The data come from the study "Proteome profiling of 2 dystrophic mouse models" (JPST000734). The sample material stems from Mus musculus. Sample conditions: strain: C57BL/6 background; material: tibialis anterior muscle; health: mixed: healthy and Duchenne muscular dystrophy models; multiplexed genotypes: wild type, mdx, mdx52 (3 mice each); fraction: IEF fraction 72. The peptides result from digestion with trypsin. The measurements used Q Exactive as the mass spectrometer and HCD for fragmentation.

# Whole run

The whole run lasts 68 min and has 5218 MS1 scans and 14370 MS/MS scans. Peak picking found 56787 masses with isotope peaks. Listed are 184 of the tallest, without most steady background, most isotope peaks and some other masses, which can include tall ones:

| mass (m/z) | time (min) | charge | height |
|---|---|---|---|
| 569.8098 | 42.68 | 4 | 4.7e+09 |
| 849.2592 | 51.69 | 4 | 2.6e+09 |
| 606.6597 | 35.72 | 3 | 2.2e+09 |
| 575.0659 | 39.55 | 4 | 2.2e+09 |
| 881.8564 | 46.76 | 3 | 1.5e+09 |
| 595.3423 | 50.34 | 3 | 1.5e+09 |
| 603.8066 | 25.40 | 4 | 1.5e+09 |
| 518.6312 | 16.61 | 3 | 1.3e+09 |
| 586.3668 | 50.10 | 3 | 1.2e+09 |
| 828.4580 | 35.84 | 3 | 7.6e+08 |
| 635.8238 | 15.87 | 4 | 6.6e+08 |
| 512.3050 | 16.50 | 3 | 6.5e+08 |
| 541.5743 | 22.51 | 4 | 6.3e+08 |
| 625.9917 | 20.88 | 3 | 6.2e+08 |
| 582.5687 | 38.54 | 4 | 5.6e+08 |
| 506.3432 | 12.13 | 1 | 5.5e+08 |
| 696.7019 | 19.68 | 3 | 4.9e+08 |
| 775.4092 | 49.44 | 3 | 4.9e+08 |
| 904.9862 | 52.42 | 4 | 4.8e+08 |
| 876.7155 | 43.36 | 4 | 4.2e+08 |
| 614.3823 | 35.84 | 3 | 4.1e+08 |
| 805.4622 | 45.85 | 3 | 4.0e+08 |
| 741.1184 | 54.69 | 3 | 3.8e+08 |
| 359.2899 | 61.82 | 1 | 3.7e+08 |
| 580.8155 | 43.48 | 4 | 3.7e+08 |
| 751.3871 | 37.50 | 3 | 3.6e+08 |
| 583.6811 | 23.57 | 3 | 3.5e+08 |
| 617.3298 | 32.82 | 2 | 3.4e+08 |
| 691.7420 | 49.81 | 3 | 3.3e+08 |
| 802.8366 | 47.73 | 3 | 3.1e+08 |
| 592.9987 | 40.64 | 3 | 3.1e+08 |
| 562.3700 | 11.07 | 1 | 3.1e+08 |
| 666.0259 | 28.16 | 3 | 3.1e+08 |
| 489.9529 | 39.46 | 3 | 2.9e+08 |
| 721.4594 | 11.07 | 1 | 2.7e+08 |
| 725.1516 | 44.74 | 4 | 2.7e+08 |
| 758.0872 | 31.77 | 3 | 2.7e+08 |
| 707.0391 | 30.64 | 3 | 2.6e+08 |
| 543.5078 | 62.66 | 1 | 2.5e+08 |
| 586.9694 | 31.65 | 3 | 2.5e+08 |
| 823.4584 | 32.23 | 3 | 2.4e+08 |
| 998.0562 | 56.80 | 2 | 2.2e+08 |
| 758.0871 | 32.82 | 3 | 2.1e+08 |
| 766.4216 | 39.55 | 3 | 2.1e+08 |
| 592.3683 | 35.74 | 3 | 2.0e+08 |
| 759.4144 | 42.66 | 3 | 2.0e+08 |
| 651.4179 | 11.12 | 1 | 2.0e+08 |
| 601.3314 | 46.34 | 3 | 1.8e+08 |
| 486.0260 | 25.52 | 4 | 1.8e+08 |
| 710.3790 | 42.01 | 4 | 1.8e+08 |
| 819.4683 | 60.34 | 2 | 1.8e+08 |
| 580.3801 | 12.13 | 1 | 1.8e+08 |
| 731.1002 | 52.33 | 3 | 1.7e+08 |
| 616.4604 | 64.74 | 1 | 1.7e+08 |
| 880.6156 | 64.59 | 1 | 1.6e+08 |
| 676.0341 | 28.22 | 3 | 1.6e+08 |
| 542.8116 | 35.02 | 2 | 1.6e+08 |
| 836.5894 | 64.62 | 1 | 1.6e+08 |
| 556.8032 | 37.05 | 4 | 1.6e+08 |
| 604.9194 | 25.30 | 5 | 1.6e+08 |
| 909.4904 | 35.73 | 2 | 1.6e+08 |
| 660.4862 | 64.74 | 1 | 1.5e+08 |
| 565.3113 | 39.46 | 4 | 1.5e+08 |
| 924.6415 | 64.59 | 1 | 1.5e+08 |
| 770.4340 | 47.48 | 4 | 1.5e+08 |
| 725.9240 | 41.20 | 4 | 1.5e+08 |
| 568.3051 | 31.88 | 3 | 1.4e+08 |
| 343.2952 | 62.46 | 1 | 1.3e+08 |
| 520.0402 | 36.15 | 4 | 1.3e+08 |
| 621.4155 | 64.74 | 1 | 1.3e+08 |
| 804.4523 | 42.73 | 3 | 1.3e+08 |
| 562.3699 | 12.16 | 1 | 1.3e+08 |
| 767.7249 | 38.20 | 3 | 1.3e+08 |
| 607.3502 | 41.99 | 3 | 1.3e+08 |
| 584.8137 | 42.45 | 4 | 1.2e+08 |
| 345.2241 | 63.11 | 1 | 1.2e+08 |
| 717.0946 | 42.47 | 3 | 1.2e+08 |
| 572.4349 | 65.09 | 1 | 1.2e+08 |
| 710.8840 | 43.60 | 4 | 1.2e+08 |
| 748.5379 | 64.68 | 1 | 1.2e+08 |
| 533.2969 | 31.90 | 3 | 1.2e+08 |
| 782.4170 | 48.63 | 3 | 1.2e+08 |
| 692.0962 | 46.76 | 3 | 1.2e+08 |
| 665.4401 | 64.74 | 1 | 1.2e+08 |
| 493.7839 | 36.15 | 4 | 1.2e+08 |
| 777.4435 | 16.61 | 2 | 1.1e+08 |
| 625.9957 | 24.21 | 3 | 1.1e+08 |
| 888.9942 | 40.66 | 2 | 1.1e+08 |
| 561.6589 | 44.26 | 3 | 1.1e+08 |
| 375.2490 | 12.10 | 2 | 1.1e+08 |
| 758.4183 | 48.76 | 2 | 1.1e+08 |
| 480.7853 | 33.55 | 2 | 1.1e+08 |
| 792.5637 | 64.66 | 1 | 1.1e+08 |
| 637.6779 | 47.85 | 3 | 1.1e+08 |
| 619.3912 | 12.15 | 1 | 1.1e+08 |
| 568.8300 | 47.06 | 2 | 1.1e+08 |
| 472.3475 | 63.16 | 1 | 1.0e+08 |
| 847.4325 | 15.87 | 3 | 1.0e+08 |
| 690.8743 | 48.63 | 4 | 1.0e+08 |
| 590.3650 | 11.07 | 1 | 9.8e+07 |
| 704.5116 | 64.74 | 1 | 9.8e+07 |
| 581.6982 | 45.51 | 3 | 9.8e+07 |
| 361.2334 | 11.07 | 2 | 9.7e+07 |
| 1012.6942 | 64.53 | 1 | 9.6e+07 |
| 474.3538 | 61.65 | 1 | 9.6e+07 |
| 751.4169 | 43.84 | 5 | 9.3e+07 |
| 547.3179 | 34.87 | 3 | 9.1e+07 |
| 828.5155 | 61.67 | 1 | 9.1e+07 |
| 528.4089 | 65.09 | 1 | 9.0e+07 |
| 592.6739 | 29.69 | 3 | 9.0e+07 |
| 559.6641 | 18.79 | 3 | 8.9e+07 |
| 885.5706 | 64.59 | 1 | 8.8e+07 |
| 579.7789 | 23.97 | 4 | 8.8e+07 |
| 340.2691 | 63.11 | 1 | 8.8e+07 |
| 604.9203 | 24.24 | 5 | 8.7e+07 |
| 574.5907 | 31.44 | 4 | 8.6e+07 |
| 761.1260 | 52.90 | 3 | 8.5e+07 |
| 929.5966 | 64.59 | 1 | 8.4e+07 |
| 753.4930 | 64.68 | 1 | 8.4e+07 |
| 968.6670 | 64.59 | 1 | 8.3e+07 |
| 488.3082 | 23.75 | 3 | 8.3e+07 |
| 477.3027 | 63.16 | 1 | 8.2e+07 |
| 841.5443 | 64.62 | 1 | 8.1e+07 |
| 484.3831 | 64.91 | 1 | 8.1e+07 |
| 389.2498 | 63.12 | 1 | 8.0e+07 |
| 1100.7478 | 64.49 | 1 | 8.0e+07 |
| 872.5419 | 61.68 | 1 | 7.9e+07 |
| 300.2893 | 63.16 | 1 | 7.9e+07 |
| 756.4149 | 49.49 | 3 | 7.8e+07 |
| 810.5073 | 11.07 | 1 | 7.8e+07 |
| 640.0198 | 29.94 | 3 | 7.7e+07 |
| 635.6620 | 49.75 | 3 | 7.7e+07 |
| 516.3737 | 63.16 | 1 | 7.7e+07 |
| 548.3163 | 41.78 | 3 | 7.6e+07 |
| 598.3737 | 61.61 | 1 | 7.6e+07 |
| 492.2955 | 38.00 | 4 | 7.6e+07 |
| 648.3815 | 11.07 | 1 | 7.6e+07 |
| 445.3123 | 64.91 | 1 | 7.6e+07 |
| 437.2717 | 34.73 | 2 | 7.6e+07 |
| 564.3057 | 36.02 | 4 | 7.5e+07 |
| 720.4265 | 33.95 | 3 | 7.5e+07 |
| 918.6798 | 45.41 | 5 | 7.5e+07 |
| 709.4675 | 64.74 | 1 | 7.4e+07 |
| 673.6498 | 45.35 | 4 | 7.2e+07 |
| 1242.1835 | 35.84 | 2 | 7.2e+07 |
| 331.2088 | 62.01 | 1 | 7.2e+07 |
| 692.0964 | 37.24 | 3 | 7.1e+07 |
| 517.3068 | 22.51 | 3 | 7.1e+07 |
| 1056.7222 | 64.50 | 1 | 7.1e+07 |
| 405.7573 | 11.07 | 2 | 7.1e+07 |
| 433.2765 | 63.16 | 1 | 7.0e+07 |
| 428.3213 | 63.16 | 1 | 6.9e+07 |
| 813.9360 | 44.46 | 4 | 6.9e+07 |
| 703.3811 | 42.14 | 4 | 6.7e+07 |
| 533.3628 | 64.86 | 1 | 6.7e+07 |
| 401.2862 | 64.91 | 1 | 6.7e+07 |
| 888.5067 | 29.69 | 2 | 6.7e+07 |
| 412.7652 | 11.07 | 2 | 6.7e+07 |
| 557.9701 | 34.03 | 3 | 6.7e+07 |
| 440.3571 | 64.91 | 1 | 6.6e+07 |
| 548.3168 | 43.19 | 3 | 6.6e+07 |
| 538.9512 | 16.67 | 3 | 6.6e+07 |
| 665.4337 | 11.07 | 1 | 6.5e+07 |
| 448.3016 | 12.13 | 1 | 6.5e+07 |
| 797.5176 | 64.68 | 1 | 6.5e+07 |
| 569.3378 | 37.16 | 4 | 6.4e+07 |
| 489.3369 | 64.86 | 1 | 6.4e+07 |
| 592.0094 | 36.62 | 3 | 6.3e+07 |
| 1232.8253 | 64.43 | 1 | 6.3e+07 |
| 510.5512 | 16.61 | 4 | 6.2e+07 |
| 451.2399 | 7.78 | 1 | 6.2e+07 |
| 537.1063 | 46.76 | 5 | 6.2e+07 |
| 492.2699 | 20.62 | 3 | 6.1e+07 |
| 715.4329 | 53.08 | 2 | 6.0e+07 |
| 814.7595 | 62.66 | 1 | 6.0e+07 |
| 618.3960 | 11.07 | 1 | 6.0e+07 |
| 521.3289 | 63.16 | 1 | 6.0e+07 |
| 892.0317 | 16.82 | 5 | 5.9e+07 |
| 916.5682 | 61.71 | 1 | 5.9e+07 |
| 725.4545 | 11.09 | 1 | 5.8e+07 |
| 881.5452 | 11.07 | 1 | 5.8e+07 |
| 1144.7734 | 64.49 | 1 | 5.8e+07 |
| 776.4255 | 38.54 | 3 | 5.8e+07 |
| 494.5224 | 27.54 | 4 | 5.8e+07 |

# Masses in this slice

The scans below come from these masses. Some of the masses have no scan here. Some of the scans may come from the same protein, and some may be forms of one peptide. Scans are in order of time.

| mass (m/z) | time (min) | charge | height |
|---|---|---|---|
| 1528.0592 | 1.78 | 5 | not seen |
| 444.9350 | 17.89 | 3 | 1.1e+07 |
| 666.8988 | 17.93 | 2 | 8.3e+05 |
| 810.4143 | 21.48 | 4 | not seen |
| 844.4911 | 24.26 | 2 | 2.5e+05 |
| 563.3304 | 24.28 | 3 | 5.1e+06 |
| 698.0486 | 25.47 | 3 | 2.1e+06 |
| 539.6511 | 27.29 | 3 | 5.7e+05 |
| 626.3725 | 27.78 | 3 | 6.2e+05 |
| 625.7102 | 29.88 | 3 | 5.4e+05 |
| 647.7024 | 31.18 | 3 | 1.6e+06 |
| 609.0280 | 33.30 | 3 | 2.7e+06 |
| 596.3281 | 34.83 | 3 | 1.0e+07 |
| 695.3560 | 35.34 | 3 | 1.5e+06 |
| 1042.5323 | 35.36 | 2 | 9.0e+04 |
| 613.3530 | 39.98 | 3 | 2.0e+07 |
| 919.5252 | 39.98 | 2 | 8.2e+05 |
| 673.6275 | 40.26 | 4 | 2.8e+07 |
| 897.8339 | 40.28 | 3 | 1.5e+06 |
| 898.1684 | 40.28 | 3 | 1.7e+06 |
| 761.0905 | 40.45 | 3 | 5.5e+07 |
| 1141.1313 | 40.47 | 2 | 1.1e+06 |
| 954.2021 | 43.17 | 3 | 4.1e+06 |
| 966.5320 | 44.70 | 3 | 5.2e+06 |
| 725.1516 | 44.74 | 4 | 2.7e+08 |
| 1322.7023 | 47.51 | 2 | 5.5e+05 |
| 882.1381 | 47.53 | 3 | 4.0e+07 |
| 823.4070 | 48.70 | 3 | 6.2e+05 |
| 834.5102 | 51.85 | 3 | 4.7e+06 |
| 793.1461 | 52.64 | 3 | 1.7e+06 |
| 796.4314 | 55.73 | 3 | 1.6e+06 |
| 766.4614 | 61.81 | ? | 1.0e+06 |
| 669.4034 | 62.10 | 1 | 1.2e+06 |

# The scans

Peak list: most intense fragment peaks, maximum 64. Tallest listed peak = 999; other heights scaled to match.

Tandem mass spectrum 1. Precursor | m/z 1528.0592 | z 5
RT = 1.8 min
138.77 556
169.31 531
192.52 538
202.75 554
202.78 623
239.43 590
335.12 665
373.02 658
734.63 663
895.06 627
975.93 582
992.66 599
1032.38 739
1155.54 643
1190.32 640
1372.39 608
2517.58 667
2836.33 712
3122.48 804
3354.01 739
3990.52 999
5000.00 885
Putative IDs: unidentified

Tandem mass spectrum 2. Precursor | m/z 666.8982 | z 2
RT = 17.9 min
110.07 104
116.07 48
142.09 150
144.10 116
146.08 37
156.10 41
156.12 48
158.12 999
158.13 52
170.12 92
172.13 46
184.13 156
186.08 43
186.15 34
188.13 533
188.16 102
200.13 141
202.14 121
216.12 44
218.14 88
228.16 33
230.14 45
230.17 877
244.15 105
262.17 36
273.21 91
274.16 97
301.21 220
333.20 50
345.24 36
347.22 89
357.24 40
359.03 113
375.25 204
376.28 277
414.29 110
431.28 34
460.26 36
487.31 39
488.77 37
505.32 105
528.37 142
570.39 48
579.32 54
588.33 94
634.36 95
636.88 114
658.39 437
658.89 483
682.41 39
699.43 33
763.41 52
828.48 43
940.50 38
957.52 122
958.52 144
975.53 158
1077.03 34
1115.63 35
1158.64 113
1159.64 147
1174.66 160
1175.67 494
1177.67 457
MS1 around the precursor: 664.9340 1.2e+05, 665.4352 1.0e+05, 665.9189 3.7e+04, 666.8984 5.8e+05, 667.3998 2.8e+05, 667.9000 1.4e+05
Putative IDs: {"[TMT6plex]-ALREEEK[TMT6plex]": "98%"}
Peak identities: 376.28 is y1 | 505.32 is y2 | 634.36 is y3 | 763.41 is y4 | 460.26 is y5²⁺ | 301.21 is b1 | 414.29 is b2 | 570.39 is b3 | 699.43 is b4 | 828.48 is b5 | 957.52 is b6 | 487.31 is y2-H2O | 682.41 is b4-NH3 | 940.50 is b6-NH3 | 273.21 is a1 | 658.39 is precursor-NH3²⁺ | 230.17 is cleaved tag | 658.89 is precursor-NH3²⁺ isotope | 958.52 is b6 isotope

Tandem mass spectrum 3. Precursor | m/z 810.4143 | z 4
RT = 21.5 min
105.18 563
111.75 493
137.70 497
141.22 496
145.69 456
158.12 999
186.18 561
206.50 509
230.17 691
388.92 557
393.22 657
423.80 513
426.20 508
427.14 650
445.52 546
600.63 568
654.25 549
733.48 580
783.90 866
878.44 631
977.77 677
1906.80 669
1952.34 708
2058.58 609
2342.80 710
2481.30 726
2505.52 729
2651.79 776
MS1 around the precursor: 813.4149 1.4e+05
Putative IDs: unidentified

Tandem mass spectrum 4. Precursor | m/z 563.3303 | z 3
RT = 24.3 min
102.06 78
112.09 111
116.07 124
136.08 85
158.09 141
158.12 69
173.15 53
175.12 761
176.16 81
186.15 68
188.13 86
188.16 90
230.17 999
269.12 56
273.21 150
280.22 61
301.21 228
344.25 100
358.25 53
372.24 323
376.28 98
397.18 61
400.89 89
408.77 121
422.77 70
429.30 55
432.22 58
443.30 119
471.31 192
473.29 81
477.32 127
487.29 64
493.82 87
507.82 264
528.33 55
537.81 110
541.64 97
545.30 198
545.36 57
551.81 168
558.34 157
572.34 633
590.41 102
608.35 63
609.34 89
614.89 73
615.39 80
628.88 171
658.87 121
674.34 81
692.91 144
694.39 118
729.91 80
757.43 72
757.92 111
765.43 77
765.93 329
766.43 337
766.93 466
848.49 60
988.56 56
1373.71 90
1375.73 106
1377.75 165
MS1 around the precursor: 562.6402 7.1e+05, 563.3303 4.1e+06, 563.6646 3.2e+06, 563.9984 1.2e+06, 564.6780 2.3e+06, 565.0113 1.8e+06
Putative IDs: {"[TMT6plex]-AAVGK[TMT6plex]EEIQER": "99%"}
Peak identities: 175.12 is y1 | 432.22 is y3 | 545.30 is y4 | 674.34 is y5 | 609.34 is y8²⁺ | 658.87 is y9²⁺ | 694.39 is y10²⁺ | 301.21 is b1 | 372.24 is b2 | 471.31 is b3 | 528.33 is b4 | 443.30 is b5²⁺ | 507.82 is b6²⁺ | 572.34 is b7²⁺ | 628.88 is b8²⁺ | 692.91 is b9²⁺ | 757.43 is b10²⁺ | 158.09 is y1-NH3 | 273.21 is a1 | 344.25 is a2 | 102.06 is Imm-E | 112.09 is Imm-R-NH3 | 230.17 is cleaved tag

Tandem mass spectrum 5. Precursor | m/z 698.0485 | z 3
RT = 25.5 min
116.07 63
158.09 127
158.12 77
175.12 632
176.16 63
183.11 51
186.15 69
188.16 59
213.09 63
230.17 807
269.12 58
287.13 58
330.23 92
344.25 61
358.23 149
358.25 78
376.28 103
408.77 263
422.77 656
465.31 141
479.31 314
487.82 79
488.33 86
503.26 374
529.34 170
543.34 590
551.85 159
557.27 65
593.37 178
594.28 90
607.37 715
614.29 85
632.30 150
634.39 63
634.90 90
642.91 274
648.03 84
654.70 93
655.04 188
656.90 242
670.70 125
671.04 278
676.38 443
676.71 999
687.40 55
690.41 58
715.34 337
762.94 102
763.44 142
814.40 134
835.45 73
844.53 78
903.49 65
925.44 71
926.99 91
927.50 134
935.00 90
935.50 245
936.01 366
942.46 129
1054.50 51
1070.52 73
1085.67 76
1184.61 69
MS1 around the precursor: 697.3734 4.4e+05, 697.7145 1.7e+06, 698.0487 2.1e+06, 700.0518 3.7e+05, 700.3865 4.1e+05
Putative IDs: {"[TMT6plex]-QK[TMT6plex]ELQQVM[Oxidation]EAQER picked at isotope +1": "99%"}
Peak identities: 175.12 is y1 | 503.26 is y4 | 632.30 is y5 | 358.23 is b1 | 358.25 is b2²⁺ | 844.53 is b3 | 422.77 is b3²⁺ | 479.31 is b4²⁺ | 1085.67 is b5 | 543.34 is b5²⁺ | 607.37 is b6²⁺ | 656.90 is b7²⁺ | 158.09 is y1-NH3 | 287.13 is y2-NH3 | 614.29 is y5-H2O | 715.34 is y6-CH4SO | 814.40 is y7-CH4SO | 942.46 is y8-CH4SO | 1070.52 is y9-CH4SO | 330.23 is a1 | 676.38 is precursor-CH4SO³⁺ | 230.17 is cleaved tag | 676.71 is precursor-CH4SO³⁺ isotope

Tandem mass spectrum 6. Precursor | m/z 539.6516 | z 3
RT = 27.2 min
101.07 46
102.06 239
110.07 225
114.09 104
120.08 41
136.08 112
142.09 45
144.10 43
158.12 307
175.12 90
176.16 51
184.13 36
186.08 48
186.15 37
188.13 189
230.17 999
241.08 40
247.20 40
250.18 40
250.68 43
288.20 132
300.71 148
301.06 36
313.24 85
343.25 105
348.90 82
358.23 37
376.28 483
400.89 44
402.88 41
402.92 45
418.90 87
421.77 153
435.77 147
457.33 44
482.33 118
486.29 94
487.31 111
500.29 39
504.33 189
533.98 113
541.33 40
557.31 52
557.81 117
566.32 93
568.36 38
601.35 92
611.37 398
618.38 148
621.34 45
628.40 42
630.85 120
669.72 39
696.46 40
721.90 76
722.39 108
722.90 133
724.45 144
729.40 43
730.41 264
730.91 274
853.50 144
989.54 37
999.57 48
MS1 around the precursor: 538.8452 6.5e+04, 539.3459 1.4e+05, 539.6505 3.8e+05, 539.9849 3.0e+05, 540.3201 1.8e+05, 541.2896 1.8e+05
Putative IDs: {"[TMT6plex]-LREIEENQK[TMT6plex]": "99%"}
Peak identities: 376.28 is y1 | 504.33 is y2 | 618.38 is y3 | 989.54 is y6 | 343.25 is b1 | 250.18 is b2²⁺ | 628.40 is b3 | 435.77 is b5²⁺ | 999.57 is b6 | 500.29 is b6²⁺ | 557.31 is b7²⁺ | 621.34 is b8²⁺ | 487.31 is y2-NH3 | 601.35 is y3-NH3 | 729.40 is y4-H2O | 482.33 is b2-NH3 | 611.37 is b3-NH3 | 724.45 is b4-NH3 | 853.50 is b5-NH3 | 533.98 is precursor-NH3³⁺ | 101.07 is Imm-Q | 102.06 is Imm-E | 230.17 is cleaved tag

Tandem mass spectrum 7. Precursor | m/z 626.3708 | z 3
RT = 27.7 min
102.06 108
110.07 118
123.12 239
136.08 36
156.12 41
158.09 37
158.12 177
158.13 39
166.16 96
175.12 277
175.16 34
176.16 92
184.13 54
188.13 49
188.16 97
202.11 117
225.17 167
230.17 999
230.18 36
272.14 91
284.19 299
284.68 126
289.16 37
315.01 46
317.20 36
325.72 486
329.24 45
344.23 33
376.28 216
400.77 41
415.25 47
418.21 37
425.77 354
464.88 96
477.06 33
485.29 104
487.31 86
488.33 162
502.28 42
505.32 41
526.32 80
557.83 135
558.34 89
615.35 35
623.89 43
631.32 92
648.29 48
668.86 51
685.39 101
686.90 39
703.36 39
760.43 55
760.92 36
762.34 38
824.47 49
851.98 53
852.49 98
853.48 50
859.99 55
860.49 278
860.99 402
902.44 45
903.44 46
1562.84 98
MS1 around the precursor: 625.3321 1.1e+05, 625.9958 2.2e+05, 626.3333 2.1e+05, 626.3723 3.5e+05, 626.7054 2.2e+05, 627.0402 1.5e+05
Putative IDs: {"[TMT6plex]-SGQEAAELK[TMT6plex]EK[TMT6plex]": "90%"}
Peak identities: 376.28 is y1 | 505.32 is y2 | 488.33 is y4²⁺ | 623.89 is y7²⁺ | 317.20 is b1 | 502.28 is b3 | 631.32 is b4 | 902.44 is b7 | 686.90 is b9²⁺ | 487.31 is y2-H2O | 102.06 is Imm-E | 230.17 is cleaved tag | 903.44 is b7 isotope

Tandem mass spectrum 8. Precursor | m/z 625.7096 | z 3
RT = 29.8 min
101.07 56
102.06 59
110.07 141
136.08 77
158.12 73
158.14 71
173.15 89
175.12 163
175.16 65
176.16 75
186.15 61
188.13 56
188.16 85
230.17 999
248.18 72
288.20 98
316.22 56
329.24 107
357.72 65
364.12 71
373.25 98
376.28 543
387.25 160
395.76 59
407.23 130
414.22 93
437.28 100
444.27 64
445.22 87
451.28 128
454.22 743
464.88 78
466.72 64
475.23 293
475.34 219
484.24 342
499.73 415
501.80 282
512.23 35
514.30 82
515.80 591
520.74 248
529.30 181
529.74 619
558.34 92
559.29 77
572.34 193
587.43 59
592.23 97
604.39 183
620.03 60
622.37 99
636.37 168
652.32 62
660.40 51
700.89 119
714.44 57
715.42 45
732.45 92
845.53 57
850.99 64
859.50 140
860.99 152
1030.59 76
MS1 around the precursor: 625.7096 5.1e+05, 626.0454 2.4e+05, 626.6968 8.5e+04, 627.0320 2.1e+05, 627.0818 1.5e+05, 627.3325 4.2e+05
Putative IDs: {"[TMT6plex]-K[TMT6plex]GEQELQEVK[TMT6plex]": "99%"}
Peak identities: 376.28 is y1 | 475.34 is y2 | 604.39 is y3 | 732.45 is y4 | 845.53 is y5 | 587.43 is b1 | 387.25 is b3²⁺ | 451.28 is b4²⁺ | 1030.59 is b5 | 515.80 is b5²⁺ | 572.34 is b6²⁺ | 636.37 is b7²⁺ | 700.89 is b8²⁺ | 714.44 is y4-H2O | 715.42 is y4-NH3 | 357.72 is y4-H2O²⁺ | 620.03 is precursor-NH3³⁺ | 101.07 is Imm-Q | 102.06 is Imm-E | 230.17 is cleaved tag

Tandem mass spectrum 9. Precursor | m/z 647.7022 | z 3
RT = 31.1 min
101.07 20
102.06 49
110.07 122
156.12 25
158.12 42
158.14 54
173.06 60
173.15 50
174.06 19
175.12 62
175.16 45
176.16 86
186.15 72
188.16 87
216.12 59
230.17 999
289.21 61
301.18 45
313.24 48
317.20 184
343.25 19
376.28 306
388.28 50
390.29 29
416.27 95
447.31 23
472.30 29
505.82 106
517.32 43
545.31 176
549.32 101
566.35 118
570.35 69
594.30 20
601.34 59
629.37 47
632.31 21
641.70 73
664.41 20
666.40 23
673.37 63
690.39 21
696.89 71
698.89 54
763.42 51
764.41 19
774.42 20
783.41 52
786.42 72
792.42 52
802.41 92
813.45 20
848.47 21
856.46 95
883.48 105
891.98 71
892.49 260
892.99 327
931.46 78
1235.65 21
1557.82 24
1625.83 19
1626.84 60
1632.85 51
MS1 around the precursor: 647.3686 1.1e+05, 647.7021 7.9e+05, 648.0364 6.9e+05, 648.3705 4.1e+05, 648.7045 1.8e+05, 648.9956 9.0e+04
Putative IDs: {"[TMT6plex]-SVEQEESK[TMT6plex]W[Trp->Kynurenin]K[TMT6plex]": "90%"}
Peak identities: 376.28 is y1 | 566.35 is y2 | 505.82 is y4²⁺ | 570.35 is y5²⁺ | 698.89 is y7²⁺ | 763.42 is y8²⁺ | 317.20 is b1 | 416.27 is b2 | 545.31 is b3 | 673.37 is b4 | 802.41 is b5 | 931.46 is b6 | 783.41 is b9²⁺ | 549.32 is y2-NH3 | 690.39 is y7-NH3²⁺ | 289.21 is a1 | 388.28 is a2 | 517.32 is a3 | 774.42 is a5 | 641.70 is precursor-H2O³⁺ | 101.07 is Imm-Q | 102.06 is Imm-E | 230.17 is cleaved tag

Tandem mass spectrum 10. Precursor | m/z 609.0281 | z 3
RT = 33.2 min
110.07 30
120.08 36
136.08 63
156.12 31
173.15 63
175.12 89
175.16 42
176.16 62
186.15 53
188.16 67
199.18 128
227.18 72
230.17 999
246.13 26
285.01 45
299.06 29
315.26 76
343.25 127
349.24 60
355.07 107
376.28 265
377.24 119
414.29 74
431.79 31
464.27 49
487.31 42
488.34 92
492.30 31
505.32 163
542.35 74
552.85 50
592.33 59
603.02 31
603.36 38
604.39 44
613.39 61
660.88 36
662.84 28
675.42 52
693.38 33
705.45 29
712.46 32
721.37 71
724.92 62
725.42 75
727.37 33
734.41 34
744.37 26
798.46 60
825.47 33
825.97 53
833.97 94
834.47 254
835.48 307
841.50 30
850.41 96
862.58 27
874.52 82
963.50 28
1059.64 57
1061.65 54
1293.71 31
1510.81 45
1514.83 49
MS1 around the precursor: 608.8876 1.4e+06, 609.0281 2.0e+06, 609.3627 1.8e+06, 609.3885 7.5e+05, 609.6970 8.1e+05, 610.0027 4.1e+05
Putative IDs: {"K[TMT6plex]SM[Oxidation]EELK[TMT6plex]EK[TMT6plex]": "55%", "[TMT6plex]-KSM[Oxidation]EELK[TMT6plex]EK[TMT6plex]": "35%"}
Peak identities for the first candidate: 376.28 is y1 | 505.32 is y2 | 862.58 is y3 | 431.79 is y3²⁺ | 488.34 is y4²⁺ | 552.85 is y5²⁺ | 734.41 is y8²⁺ | 592.33 is b3 | 721.37 is b4 | 850.41 is b5 | 963.50 is b6 | 660.88 is b7²⁺ | 725.42 is b8²⁺ | 487.31 is y2-H2O | 693.38 is a4 | 603.02 is precursor-H2O³⁺ | 603.36 is precursor-NH3³⁺ | 230.17 is cleaved tag

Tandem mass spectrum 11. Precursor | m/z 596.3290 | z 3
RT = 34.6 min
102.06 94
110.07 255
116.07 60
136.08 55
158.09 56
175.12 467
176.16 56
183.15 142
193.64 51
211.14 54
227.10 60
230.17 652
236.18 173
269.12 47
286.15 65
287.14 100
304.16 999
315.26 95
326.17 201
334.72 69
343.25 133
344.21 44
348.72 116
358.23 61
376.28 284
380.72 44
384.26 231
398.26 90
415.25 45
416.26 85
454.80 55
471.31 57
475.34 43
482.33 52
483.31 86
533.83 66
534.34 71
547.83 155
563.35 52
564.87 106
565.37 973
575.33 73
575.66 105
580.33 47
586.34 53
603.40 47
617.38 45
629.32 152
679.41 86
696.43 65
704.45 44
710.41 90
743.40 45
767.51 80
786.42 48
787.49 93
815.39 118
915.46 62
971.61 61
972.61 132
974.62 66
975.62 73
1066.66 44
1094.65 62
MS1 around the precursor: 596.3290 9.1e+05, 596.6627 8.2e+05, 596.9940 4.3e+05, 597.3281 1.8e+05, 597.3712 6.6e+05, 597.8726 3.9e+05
Putative IDs: {"[TMT6plex]-RIM[Oxidation]NVIGEPIDER": "99%"}
Peak identities: 175.12 is y1 | 304.16 is y2 | 629.32 is y5 | 815.39 is y7 | 193.64 is b1²⁺ | 380.72 is b4²⁺ | 158.09 is y1-NH3 | 286.15 is y2-H2O | 287.14 is y2-NH3 | 482.33 is b2-NH3 | 696.43 is b4-CH4SO | 743.40 is b4-NH3 | 1094.65 is b8-CH4SO | 326.17 is internal-PID | 102.06 is Imm-E | 230.17 is cleaved tag

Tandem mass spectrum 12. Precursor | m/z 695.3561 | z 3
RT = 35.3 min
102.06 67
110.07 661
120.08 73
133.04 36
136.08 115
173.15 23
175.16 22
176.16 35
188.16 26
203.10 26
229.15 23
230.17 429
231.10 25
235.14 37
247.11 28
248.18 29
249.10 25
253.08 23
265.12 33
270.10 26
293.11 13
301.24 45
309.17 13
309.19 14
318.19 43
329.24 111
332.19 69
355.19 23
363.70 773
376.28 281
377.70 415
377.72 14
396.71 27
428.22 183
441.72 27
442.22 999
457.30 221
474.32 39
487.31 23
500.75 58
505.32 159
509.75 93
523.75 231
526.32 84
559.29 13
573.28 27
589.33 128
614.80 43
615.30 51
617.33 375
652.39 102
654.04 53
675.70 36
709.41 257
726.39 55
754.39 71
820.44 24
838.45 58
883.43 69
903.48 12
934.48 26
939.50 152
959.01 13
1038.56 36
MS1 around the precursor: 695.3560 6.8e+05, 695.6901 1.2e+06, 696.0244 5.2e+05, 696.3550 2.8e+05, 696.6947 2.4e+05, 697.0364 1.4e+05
Putative IDs: {"[TMT6plex]-VQC[Carbamidomethyl]HEYVTEGFEK[TMT6plex]": "99%"}
Peak identities: 376.28 is y1 | 505.32 is y2 | 652.39 is y3 | 709.41 is y4 | 838.45 is y5 | 939.50 is y6 | 1038.56 is y7 | 329.24 is b1 | 457.30 is b2 | 617.33 is b3 | 754.39 is b4 | 377.70 is b4²⁺ | 883.43 is b5 | 442.22 is b5²⁺ | 523.75 is b6²⁺ | 573.28 is b7²⁺ | 487.31 is y2-H2O | 820.44 is y5-H2O | 614.80 is b8-H2O²⁺ | 301.24 is a1 | 589.33 is a3 | 726.39 is a4 | 203.10 is internal-TE-CO | 231.10 is internal-TE | 265.12 is internal-EY-CO | 293.11 is internal-EY | 102.06 is Imm-E | 110.07 is Imm-H | 120.08 is Imm-F | 133.04 is Imm-C(cam) | 136.08 is Imm-Y | 230.17 is cleaved tag | 615.30 is b8-H2O²⁺ isotope

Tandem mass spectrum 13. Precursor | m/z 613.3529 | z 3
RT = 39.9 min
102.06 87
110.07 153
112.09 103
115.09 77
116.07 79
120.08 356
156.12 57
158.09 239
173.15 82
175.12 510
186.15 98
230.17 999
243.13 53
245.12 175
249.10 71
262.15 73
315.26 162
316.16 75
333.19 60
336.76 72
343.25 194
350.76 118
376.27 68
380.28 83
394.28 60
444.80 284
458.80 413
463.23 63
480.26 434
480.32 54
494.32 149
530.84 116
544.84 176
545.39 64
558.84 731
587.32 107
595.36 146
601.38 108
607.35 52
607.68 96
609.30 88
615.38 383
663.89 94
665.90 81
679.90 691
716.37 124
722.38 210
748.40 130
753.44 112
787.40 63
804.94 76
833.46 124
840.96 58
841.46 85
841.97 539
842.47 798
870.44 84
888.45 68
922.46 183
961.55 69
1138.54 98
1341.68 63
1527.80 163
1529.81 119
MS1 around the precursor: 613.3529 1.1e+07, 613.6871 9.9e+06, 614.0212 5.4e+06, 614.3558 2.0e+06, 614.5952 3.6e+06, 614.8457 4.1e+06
Putative IDs: {"[TMT6plex]-IK[TMT6plex]SEAELEFASR": "99%"}
Peak identities: 175.12 is y1 | 262.15 is y2 | 333.19 is y3 | 480.26 is y4 | 609.30 is y5 | 722.38 is y6 | 922.46 is y8 | 1138.54 is y10 | 748.40 is y11²⁺ | 343.25 is b1 | 350.76 is b2²⁺ | 394.28 is b3²⁺ | 458.80 is b4²⁺ | 494.32 is b5²⁺ | 558.84 is b6²⁺ | 615.38 is b7²⁺ | 679.90 is b8²⁺ | 753.44 is b9²⁺ | 158.09 is y1-NH3 | 245.12 is y2-NH3 | 316.16 is y3-NH3 | 463.23 is y4-NH3 | 315.26 is a1 | 607.35 is precursor-H2O³⁺ | 607.68 is precursor-NH3³⁺ | 243.13 is internal-EL | 102.06 is Imm-E | 112.09 is Imm-R-NH3 | 120.08 is Imm-F | 230.17 is cleaved tag

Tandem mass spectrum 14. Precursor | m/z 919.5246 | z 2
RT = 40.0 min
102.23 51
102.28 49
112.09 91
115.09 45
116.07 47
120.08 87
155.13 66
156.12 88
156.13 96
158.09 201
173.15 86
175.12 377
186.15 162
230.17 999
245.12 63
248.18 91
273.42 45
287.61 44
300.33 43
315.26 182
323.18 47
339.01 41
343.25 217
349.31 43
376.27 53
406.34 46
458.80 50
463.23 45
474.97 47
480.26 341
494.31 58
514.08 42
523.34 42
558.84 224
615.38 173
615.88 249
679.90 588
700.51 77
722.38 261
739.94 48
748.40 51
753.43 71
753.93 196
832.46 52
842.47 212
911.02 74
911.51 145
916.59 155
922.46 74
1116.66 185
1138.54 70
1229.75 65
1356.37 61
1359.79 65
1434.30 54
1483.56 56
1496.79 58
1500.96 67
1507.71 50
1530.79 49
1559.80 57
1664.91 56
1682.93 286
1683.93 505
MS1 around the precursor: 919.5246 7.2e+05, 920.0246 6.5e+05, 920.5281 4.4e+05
The same neutral mass as scan 13, in a different charge state and at about the same time. Shared peaks include that scan's b8²⁺, b9²⁺, y1, y4, y6, y8, y10 and y11²⁺.
Putative IDs: {"[TMT6plex]-IK[TMT6plex]SEAELEFASR": "99%"}
Peak identities: 175.12 is y1 | 480.26 is y4 | 722.38 is y6 | 922.46 is y8 | 1138.54 is y10 | 748.40 is y11²⁺ | 343.25 is b1 | 700.51 is b2 | 916.59 is b4 | 1116.66 is b6 | 558.84 is b6²⁺ | 1229.75 is b7 | 615.38 is b7²⁺ | 679.90 is b8²⁺ | 753.43 is b9²⁺ | 832.46 is b11²⁺ | 158.09 is y1-NH3 | 245.12 is y2-NH3 | 463.23 is y4-NH3 | 315.26 is a1 | 911.02 is precursor-NH3²⁺ | 112.09 is Imm-R-NH3 | 120.08 is Imm-F | 230.17 is cleaved tag | 615.88 is b7²⁺ isotope | 911.51 is precursor-NH3²⁺ isotope

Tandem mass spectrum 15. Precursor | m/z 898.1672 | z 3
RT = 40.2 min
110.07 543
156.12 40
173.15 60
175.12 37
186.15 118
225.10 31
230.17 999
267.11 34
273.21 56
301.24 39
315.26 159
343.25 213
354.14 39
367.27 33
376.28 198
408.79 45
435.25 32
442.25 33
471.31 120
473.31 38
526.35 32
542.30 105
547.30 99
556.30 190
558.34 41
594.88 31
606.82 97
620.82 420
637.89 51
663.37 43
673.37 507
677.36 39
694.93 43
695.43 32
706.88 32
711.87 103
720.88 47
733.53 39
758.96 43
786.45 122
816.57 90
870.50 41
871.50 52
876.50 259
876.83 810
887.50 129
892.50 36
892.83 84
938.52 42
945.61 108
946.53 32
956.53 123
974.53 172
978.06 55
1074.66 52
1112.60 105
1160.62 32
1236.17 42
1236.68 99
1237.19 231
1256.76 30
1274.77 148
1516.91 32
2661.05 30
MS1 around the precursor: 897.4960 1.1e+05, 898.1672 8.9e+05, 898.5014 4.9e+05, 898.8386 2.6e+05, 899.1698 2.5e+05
Putative IDs: {"[TMT6plex]-IQSDLTSHEISLEEM[Oxidation]K[TMT6plex]K[TMT6plex] picked at isotope +1": "99%"}
Peak identities: 376.28 is y1 | 733.53 is y2 | 367.27 is y2²⁺ | 343.25 is b1 | 471.31 is b2 | 558.34 is b3 | 673.37 is b4 | 786.45 is b5 | 887.50 is b6 | 974.53 is b7 | 556.30 is b8²⁺ | 620.82 is b9²⁺ | 677.36 is b10²⁺ | 720.88 is b11²⁺ | 816.57 is y3-CH4SO | 945.61 is y4-CH4SO | 1074.66 is y5-CH4SO | 1274.77 is y7-CH4SO | 1516.91 is y9-CH4SO | 956.53 is b7-H2O | 547.30 is b8-H2O²⁺ | 711.87 is b11-H2O²⁺ | 315.26 is a1 | 946.53 is a7 | 876.50 is precursor-CH4SO³⁺ | 225.10 is internal-SH | 267.11 is internal-HE | 354.14 is internal-SHE | 110.07 is Imm-H | 230.17 is cleaved tag | 876.83 is precursor-CH4SO³⁺ isotope

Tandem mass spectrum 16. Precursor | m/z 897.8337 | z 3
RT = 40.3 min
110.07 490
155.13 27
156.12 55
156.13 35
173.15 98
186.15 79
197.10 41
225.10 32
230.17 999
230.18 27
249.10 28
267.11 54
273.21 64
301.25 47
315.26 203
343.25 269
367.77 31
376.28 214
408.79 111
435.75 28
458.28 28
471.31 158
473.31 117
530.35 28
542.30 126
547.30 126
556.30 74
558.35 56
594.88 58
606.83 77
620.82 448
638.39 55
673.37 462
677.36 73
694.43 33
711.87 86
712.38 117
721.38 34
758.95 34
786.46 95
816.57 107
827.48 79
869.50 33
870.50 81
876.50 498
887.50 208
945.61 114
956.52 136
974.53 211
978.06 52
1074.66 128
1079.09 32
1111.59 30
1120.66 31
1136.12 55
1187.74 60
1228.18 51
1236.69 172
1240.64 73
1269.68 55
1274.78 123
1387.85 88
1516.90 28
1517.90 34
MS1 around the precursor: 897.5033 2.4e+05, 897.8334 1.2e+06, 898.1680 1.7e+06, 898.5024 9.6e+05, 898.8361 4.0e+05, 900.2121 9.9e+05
Putative IDs: {"[TMT6plex]-IQSDLTSHEISLEEM[Oxidation]K[TMT6plex]K[TMT6plex]": "99%"}
Peak identities: 376.28 is y1 | 343.25 is b1 | 471.31 is b2 | 558.35 is b3 | 673.37 is b4 | 786.46 is b5 | 887.50 is b6 | 974.53 is b7 | 1111.59 is b8 | 556.30 is b8²⁺ | 1240.64 is b9 | 620.82 is b9²⁺ | 677.36 is b10²⁺ | 816.57 is y3-CH4SO | 945.61 is y4-CH4SO | 1074.66 is y5-CH4SO | 1187.74 is y6-CH4SO | 1274.78 is y7-CH4SO | 1387.85 is y8-CH4SO | 1516.90 is y9-CH4SO | 869.50 is b6-H2O | 956.52 is b7-H2O | 547.30 is b8-H2O²⁺ | 711.87 is b11-H2O²⁺ | 315.26 is a1 | 530.35 is a3 | 876.50 is precursor-CH4SO³⁺ | 197.10 is internal-SH-CO | 225.10 is internal-SH | 249.10 is internal-HE-H2O | 267.11 is internal-HE | 110.07 is Imm-H | 230.17 is cleaved tag | 712.38 is b11-H2O²⁺ isotope | 1517.90 is y9-CH4SO isotope

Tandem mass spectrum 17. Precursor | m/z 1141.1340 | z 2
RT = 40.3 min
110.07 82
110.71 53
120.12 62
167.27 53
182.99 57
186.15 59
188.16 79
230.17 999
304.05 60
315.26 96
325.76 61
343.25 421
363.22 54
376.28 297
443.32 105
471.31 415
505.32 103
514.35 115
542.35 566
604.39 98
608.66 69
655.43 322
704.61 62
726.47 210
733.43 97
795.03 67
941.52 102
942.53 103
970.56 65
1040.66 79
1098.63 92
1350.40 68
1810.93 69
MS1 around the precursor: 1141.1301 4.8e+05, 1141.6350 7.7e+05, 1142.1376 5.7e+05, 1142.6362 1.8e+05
Putative IDs: {"[TMT6plex]-LQALANEQAATAHEVEK[TMT6plex]": "99%"}
Peak identities: 376.28 is y1 | 505.32 is y2 | 604.39 is y3 | 733.43 is y4 | 941.52 is y6 | 343.25 is b1 | 471.31 is b2 | 542.35 is b3 | 655.43 is b4 | 726.47 is b5 | 315.26 is a1 | 443.32 is a2 | 514.35 is a3 | 110.07 is Imm-H | 230.17 is cleaved tag | 942.53 is y6 isotope

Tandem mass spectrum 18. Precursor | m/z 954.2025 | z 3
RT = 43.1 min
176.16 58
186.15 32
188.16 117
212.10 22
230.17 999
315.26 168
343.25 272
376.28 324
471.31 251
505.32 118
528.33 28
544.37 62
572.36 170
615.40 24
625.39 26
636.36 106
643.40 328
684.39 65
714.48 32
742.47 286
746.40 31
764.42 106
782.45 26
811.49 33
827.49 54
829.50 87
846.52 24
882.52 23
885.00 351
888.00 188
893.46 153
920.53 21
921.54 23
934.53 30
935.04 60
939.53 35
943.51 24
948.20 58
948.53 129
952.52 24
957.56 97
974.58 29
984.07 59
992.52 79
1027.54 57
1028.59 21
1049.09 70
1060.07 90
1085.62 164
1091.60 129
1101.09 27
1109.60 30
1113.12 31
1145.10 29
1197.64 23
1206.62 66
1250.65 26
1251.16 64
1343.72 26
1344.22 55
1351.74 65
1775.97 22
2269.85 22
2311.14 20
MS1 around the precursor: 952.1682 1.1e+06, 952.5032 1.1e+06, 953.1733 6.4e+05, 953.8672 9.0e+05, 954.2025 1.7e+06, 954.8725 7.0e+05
Putative IDs: {"[TMT6plex]-LQTAVSQQPNK[TMT6plex]DVVEQMEK[TMT6plex] picked at isotope +1": "99%"}
Peak identities: 376.28 is y1 | 505.32 is y2 | 636.36 is y3 | 764.42 is y4 | 893.46 is y5 | 992.52 is y6 | 1091.60 is y7 | 1206.62 is y8 | 782.45 is y9²⁺ | 888.00 is y11²⁺ | 343.25 is b1 | 471.31 is b2 | 572.36 is b3 | 643.40 is b4 | 742.47 is b5 | 829.50 is b6 | 957.56 is b7 | 1085.62 is b8 | 827.49 is b11²⁺ | 885.00 is b12²⁺ | 934.53 is b13²⁺ | 984.07 is b14²⁺ | 746.40 is y4-H2O | 943.51 is y12-NH3²⁺ | 1250.65 is y18-NH3²⁺ | 625.39 is b4-H2O | 811.49 is b6-H2O | 315.26 is a1 | 544.37 is a3 | 615.40 is a4 | 714.48 is a5 | 948.20 is precursor-NH3³⁺ | 212.10 is internal-PN | 684.39 is internal-PNK[TMT6plex]D | 882.52 is internal-PNK[TMT6plex]DVV | 230.17 is cleaved tag | 935.04 is b13²⁺ isotope | 948.53 is precursor-NH3³⁺ isotope

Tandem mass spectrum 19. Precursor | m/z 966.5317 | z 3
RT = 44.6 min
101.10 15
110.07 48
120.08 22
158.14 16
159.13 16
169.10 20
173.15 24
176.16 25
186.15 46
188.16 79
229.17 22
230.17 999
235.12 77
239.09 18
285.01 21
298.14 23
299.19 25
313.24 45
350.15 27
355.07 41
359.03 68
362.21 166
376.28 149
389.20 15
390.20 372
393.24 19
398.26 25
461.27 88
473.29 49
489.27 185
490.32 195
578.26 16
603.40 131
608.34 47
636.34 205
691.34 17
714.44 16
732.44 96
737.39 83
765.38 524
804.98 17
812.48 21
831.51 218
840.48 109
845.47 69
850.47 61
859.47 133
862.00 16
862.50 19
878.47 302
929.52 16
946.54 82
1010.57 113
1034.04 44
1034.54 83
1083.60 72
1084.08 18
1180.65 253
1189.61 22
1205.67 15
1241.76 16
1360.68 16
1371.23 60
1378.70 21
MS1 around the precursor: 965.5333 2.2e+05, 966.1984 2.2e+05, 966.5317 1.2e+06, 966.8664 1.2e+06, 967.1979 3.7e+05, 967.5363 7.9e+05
Putative IDs: {"[TMT6plex]-C[Carbamidomethyl]VFELPAENAK[TMT6plex]PHDVEINK[TMT6plex]": "99%"}
Peak identities: 376.28 is y1 | 490.32 is y2 | 603.40 is y3 | 732.44 is y4 | 831.51 is y5 | 946.54 is y6 | 1083.60 is y7 | 1180.65 is y8 | 804.98 is y10²⁺ | 862.00 is y11²⁺ | 1010.57 is y14²⁺ | 390.20 is b1 | 489.27 is b2 | 636.34 is b3 | 765.38 is b4 | 878.47 is b5 | 1360.68 is b10 | 859.47 is b11²⁺ | 1034.04 is b14²⁺ | 473.29 is y2-NH3 | 714.44 is y4-H2O | 929.52 is y6-NH3 | 850.47 is b11-H2O²⁺ | 362.21 is a1 | 461.27 is a2 | 608.34 is a3 | 737.39 is a4 | 169.10 is internal-PA | 235.12 is internal-PH | 298.14 is internal-PAE | 350.15 is internal-PHD | 578.26 is internal-PHDVE | 691.34 is internal-PHDVEI | 840.48 is internal-PAENAK[TMT6plex] | 110.07 is Imm-H | 120.08 is Imm-F | 230.17 is cleaved tag | 862.50 is y11²⁺ isotope | 1034.54 is b14²⁺ isotope

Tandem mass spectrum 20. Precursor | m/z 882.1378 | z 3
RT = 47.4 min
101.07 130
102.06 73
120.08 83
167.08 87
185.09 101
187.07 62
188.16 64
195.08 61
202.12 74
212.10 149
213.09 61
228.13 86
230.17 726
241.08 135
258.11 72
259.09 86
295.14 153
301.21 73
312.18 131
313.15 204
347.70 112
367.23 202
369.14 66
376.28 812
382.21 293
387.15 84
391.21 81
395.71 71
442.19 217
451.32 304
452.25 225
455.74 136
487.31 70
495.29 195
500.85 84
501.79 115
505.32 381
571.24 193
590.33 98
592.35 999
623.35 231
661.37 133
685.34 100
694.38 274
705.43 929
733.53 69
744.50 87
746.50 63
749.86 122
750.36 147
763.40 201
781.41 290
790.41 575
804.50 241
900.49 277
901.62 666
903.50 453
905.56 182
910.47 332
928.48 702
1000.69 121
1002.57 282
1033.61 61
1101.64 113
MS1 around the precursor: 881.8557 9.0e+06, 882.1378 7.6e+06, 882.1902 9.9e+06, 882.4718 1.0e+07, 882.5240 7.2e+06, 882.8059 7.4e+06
Putative IDs: {"[TMT6plex]-HQQASFPSQEELQTVISEK[TMT6plex]": "99%"}
Peak identities: 376.28 is y1 | 505.32 is y2 | 592.35 is y3 | 705.43 is y4 | 804.50 is y5 | 1033.61 is y7 | 367.23 is b1 | 495.29 is b2 | 623.35 is b3 | 312.18 is b3²⁺ | 694.38 is b4 | 347.70 is b4²⁺ | 781.41 is b5 | 391.21 is b5²⁺ | 928.48 is b6 | 685.34 is b10²⁺ | 749.86 is b11²⁺ | 487.31 is y2-H2O | 763.40 is b5-H2O | 382.21 is b5-H2O²⁺ | 910.47 is b6-H2O | 455.74 is b6-H2O²⁺ | 900.49 is a6 | 167.08 is internal-PS-H2O | 185.09 is internal-PS | 241.08 is internal-EE-H2O | 258.11 is internal-QE | 259.09 is internal-EE | 295.14 is internal-PSQ-H2O | 313.15 is internal-PSQ | 369.14 is internal-QEE-H2O | 387.15 is internal-QEE | 442.19 is internal-PSQE | 571.24 is internal-PSQEE | 101.07 is Imm-Q | 102.06 is Imm-E | 120.08 is Imm-F | 230.17 is cleaved tag | 750.36 is b11²⁺ isotope

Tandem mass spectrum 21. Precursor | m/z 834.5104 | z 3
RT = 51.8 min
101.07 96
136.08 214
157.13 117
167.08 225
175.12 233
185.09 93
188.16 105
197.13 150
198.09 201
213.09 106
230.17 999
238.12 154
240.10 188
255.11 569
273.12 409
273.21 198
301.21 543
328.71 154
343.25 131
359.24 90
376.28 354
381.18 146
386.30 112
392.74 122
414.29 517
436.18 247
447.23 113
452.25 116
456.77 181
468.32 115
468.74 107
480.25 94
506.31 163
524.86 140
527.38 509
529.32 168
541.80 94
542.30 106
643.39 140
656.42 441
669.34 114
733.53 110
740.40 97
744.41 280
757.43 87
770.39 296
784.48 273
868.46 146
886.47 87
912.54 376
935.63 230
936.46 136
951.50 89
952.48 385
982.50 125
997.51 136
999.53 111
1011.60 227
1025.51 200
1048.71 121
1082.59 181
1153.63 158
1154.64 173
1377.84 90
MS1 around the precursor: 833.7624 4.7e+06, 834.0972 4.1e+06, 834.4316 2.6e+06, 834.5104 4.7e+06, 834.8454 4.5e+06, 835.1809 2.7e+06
Putative IDs: {"[TMT6plex]-AILEQQVLAEELTTK[TMT6plex]K[TMT6plex]": "99%"}
Peak identities: 376.28 is y1 | 733.53 is y2 | 935.63 is y4 | 468.32 is y4²⁺ | 1048.71 is y5 | 524.86 is y5²⁺ | 1377.84 is y8 | 301.21 is b1 | 414.29 is b2 | 527.38 is b3 | 656.42 is b4 | 784.48 is b5 | 912.54 is b6 | 1011.60 is b7 | 273.21 is a1 | 386.30 is a2 | 101.07 is Imm-Q | 230.17 is cleaved tag

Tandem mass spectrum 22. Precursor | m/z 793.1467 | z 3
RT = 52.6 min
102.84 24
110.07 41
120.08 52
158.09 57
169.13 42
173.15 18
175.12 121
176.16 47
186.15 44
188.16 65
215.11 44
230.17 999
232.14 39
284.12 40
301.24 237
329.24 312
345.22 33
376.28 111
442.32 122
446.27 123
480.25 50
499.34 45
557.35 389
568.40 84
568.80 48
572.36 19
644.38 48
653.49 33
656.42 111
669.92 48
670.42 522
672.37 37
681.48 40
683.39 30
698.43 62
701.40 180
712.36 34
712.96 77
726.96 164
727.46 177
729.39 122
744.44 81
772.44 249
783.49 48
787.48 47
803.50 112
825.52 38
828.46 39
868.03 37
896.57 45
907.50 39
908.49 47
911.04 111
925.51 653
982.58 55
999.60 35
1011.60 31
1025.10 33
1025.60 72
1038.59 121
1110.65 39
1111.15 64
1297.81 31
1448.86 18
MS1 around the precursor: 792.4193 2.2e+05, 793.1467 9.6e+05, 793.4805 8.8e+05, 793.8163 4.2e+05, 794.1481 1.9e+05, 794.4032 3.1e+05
Putative IDs: {"[TMT6plex]-VLDSGAPIK[TMT6plex]IPVGPETLGR": "99%"}
Peak identities: 175.12 is y1 | 232.14 is y2 | 345.22 is y3 | 446.27 is y4 | 672.37 is y6 | 729.39 is y7 | 828.46 is y8 | 925.51 is y9 | 1038.59 is y10 | 698.43 is y11²⁺ | 803.50 is y13²⁺ | 911.04 is y16²⁺ | 1025.10 is y18²⁺ | 329.24 is b1 | 442.32 is b2 | 557.35 is b3 | 644.38 is b4 | 701.40 is b5 | 772.44 is b6 | 982.58 is b8 | 670.42 is b9²⁺ | 726.96 is b10²⁺ | 158.09 is y1-NH3 | 215.11 is y2-NH3 | 712.36 is y7-NH3 | 907.50 is y9-H2O | 908.49 is y9-NH3 | 683.39 is b5-H2O | 301.24 is a1 | 744.44 is a6 | 787.48 is precursor-NH3³⁺ | 284.12 is internal-GPE | 480.25 is internal-PVGPE | 568.40 is internal-PIK[TMT6plex] | 681.48 is internal-PIK[TMT6plex]I | 230.17 is cleaved tag | 727.46 is b10²⁺ isotope | 1025.60 is y18²⁺ isotope

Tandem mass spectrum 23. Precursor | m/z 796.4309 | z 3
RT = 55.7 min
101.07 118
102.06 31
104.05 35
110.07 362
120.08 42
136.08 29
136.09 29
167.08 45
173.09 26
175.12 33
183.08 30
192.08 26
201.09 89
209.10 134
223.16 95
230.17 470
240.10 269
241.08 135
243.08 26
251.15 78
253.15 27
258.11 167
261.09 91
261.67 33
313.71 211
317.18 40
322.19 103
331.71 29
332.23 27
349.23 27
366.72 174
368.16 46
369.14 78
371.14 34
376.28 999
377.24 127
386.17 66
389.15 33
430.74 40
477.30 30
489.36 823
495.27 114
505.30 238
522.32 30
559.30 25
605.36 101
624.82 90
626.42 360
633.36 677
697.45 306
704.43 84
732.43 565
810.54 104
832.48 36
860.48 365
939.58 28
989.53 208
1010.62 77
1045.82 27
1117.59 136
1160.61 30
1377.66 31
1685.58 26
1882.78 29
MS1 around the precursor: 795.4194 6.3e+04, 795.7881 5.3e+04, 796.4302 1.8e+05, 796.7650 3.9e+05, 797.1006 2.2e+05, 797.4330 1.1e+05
Putative IDs: {"[TMT6plex]-FQQVQEQMEAEIAHLK[TMT6plex]": "99%"}
Peak identities: 376.28 is y1 | 489.36 is y2 | 626.42 is y3 | 313.71 is y3²⁺ | 697.45 is y4 | 349.23 is y4²⁺ | 810.54 is y5 | 939.58 is y6 | 1010.62 is y7 | 377.24 is b1 | 505.30 is b2 | 633.36 is b3 | 732.43 is b4 | 860.48 is b5 | 989.53 is b6 | 1117.59 is b7 | 1377.66 is b9 | 477.30 is a2 | 605.36 is a3 | 704.43 is a4 | 832.48 is a5 | 173.09 is internal-EA-CO | 183.08 is internal-EA-H2O | 201.09 is internal-EA | 209.10 is internal-AH | 223.16 is internal-HL-CO | 240.10 is internal-QE-H2O | 243.08 is internal-ME-H2O | 251.15 is internal-HL | 258.11 is internal-QE | 261.09 is internal-ME | 322.19 is internal-IAH | 368.16 is internal-QEQ-H2O | 371.14 is internal-EQM-H2O | 386.17 is internal-QEQ | 389.15 is internal-EQM | 101.07 is Imm-Q | 102.06 is Imm-E | 104.05 is Imm-M | 110.07 is Imm-H | 120.08 is Imm-F | 230.17 is cleaved tag

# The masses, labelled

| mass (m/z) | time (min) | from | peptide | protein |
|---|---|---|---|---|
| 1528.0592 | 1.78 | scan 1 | no label | - |
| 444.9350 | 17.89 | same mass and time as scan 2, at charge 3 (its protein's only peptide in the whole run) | [TMT6plex]-ALREEEK[TMT6plex] | Ccdc134 (rests on one peptide) |
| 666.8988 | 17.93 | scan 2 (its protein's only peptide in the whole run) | [TMT6plex]-ALREEEK[TMT6plex] | Ccdc134 (rests on one peptide) |
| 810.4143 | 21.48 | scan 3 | no label | - |
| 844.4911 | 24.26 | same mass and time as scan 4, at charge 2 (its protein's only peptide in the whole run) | [TMT6plex]-AAVGK[TMT6plex]EEIQER | Spta1 (rests on one peptide) |
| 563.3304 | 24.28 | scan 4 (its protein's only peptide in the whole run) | [TMT6plex]-AAVGK[TMT6plex]EEIQER | Spta1 (rests on one peptide) |
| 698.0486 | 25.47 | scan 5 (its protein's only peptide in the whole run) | [TMT6plex]-QK[TMT6plex]ELQQVM[Oxidation]EAQER picked at isotope +1 | Gbp7 (rests on one peptide) |
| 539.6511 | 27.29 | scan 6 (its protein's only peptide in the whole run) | [TMT6plex]-LREIEENQK[TMT6plex] | Smc1a (rests on one peptide) |
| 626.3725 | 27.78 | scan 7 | [TMT6plex]-SGQEAAELK[TMT6plex]EK[TMT6plex] | Pcnt |
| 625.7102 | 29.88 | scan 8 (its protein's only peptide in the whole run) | [TMT6plex]-K[TMT6plex]GEQELQEVK[TMT6plex] | Slc1a4 (rests on one peptide) |
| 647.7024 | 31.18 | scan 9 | [TMT6plex]-SVEQEESK[TMT6plex]W[Trp->Kynurenin]K[TMT6plex] | Ktn1 |
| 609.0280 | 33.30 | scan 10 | K[TMT6plex]SM[Oxidation]EELK[TMT6plex]EK[TMT6plex] (site uncertain) | Pcnt |
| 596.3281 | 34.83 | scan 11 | [TMT6plex]-RIM[Oxidation]NVIGEPIDER | Atp5f1b |
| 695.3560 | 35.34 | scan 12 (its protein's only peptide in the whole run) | [TMT6plex]-VQC[Carbamidomethyl]HEYVTEGFEK[TMT6plex] | Ptgr1 (rests on one peptide) |
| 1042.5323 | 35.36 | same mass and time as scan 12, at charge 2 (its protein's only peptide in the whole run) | [TMT6plex]-VQC[Carbamidomethyl]HEYVTEGFEK[TMT6plex] | Ptgr1 (rests on one peptide) |
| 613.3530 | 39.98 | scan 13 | [TMT6plex]-IK[TMT6plex]SEAELEFASR | Dmd |
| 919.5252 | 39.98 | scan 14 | [TMT6plex]-IK[TMT6plex]SEAELEFASR | Dmd |
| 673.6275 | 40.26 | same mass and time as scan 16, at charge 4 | [TMT6plex]-IQSDLTSHEISLEEM[Oxidation]K[TMT6plex]K[TMT6plex] | Dmd |
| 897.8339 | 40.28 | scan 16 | [TMT6plex]-IQSDLTSHEISLEEM[Oxidation]K[TMT6plex]K[TMT6plex] | Dmd |
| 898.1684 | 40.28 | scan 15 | [TMT6plex]-IQSDLTSHEISLEEM[Oxidation]K[TMT6plex]K[TMT6plex] picked at isotope +1 | Dmd |
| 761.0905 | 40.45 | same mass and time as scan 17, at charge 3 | [TMT6plex]-LQALANEQAATAHEVEK[TMT6plex] | a variant or close relative of Ktn1 |
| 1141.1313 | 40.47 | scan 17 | [TMT6plex]-LQALANEQAATAHEVEK[TMT6plex] | a variant or close relative of Ktn1 |
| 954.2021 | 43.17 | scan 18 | [TMT6plex]-LQTAVSQQPNK[TMT6plex]DVVEQMEK[TMT6plex] picked at isotope +1 | Ktn1 |
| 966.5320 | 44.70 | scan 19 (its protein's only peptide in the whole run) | [TMT6plex]-C[Carbamidomethyl]VFELPAENAK[TMT6plex]PHDVEINK[TMT6plex] | Vapb (rests on one peptide) |
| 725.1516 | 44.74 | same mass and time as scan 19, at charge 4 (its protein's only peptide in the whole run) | [TMT6plex]-C[Carbamidomethyl]VFELPAENAK[TMT6plex]PHDVEINK[TMT6plex] | Vapb (rests on one peptide) |
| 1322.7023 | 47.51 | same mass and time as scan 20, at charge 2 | [TMT6plex]-HQQASFPSQEELQTVISEK[TMT6plex] | Ktn1 |
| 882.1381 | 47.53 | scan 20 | [TMT6plex]-HQQASFPSQEELQTVISEK[TMT6plex] | Ktn1 |
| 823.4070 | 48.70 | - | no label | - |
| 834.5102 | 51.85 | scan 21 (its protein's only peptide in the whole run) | [TMT6plex]-AILEQQVLAEELTTK[TMT6plex]K[TMT6plex] | Macf1 (rests on one peptide) |
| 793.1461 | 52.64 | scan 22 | [TMT6plex]-VLDSGAPIK[TMT6plex]IPVGPETLGR | Atp5f1b |
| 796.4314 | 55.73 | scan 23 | [TMT6plex]-FQQVQEQMEAEIAHLK[TMT6plex] | Ktn1 |
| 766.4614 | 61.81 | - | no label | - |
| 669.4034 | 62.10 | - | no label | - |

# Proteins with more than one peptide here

- Scans 7 and 10: 2 peptides of Pericentrin (Pcnt, P48725). These scans cover residues 194-204 and 1367-1375 of its 2898 residues.
- Scans 9, 17, 18, 20 and 23: 5 peptides of Kinectin (Ktn1, Q61595) or of its close relatives.
- Scans 11 and 22: 2 peptides of ATP synthase F(1) complex catalytic subunit beta, mitochondrial (Atp5f1b, P56480). These scans cover residues 125-155 of its 529 residues.
- Scans 13, 14, 15 and 16: 2 peptides of Dystrophin (Dmd, P11531). These scans cover residues 1117-1128 and 1415-1431 of its 3678 residues.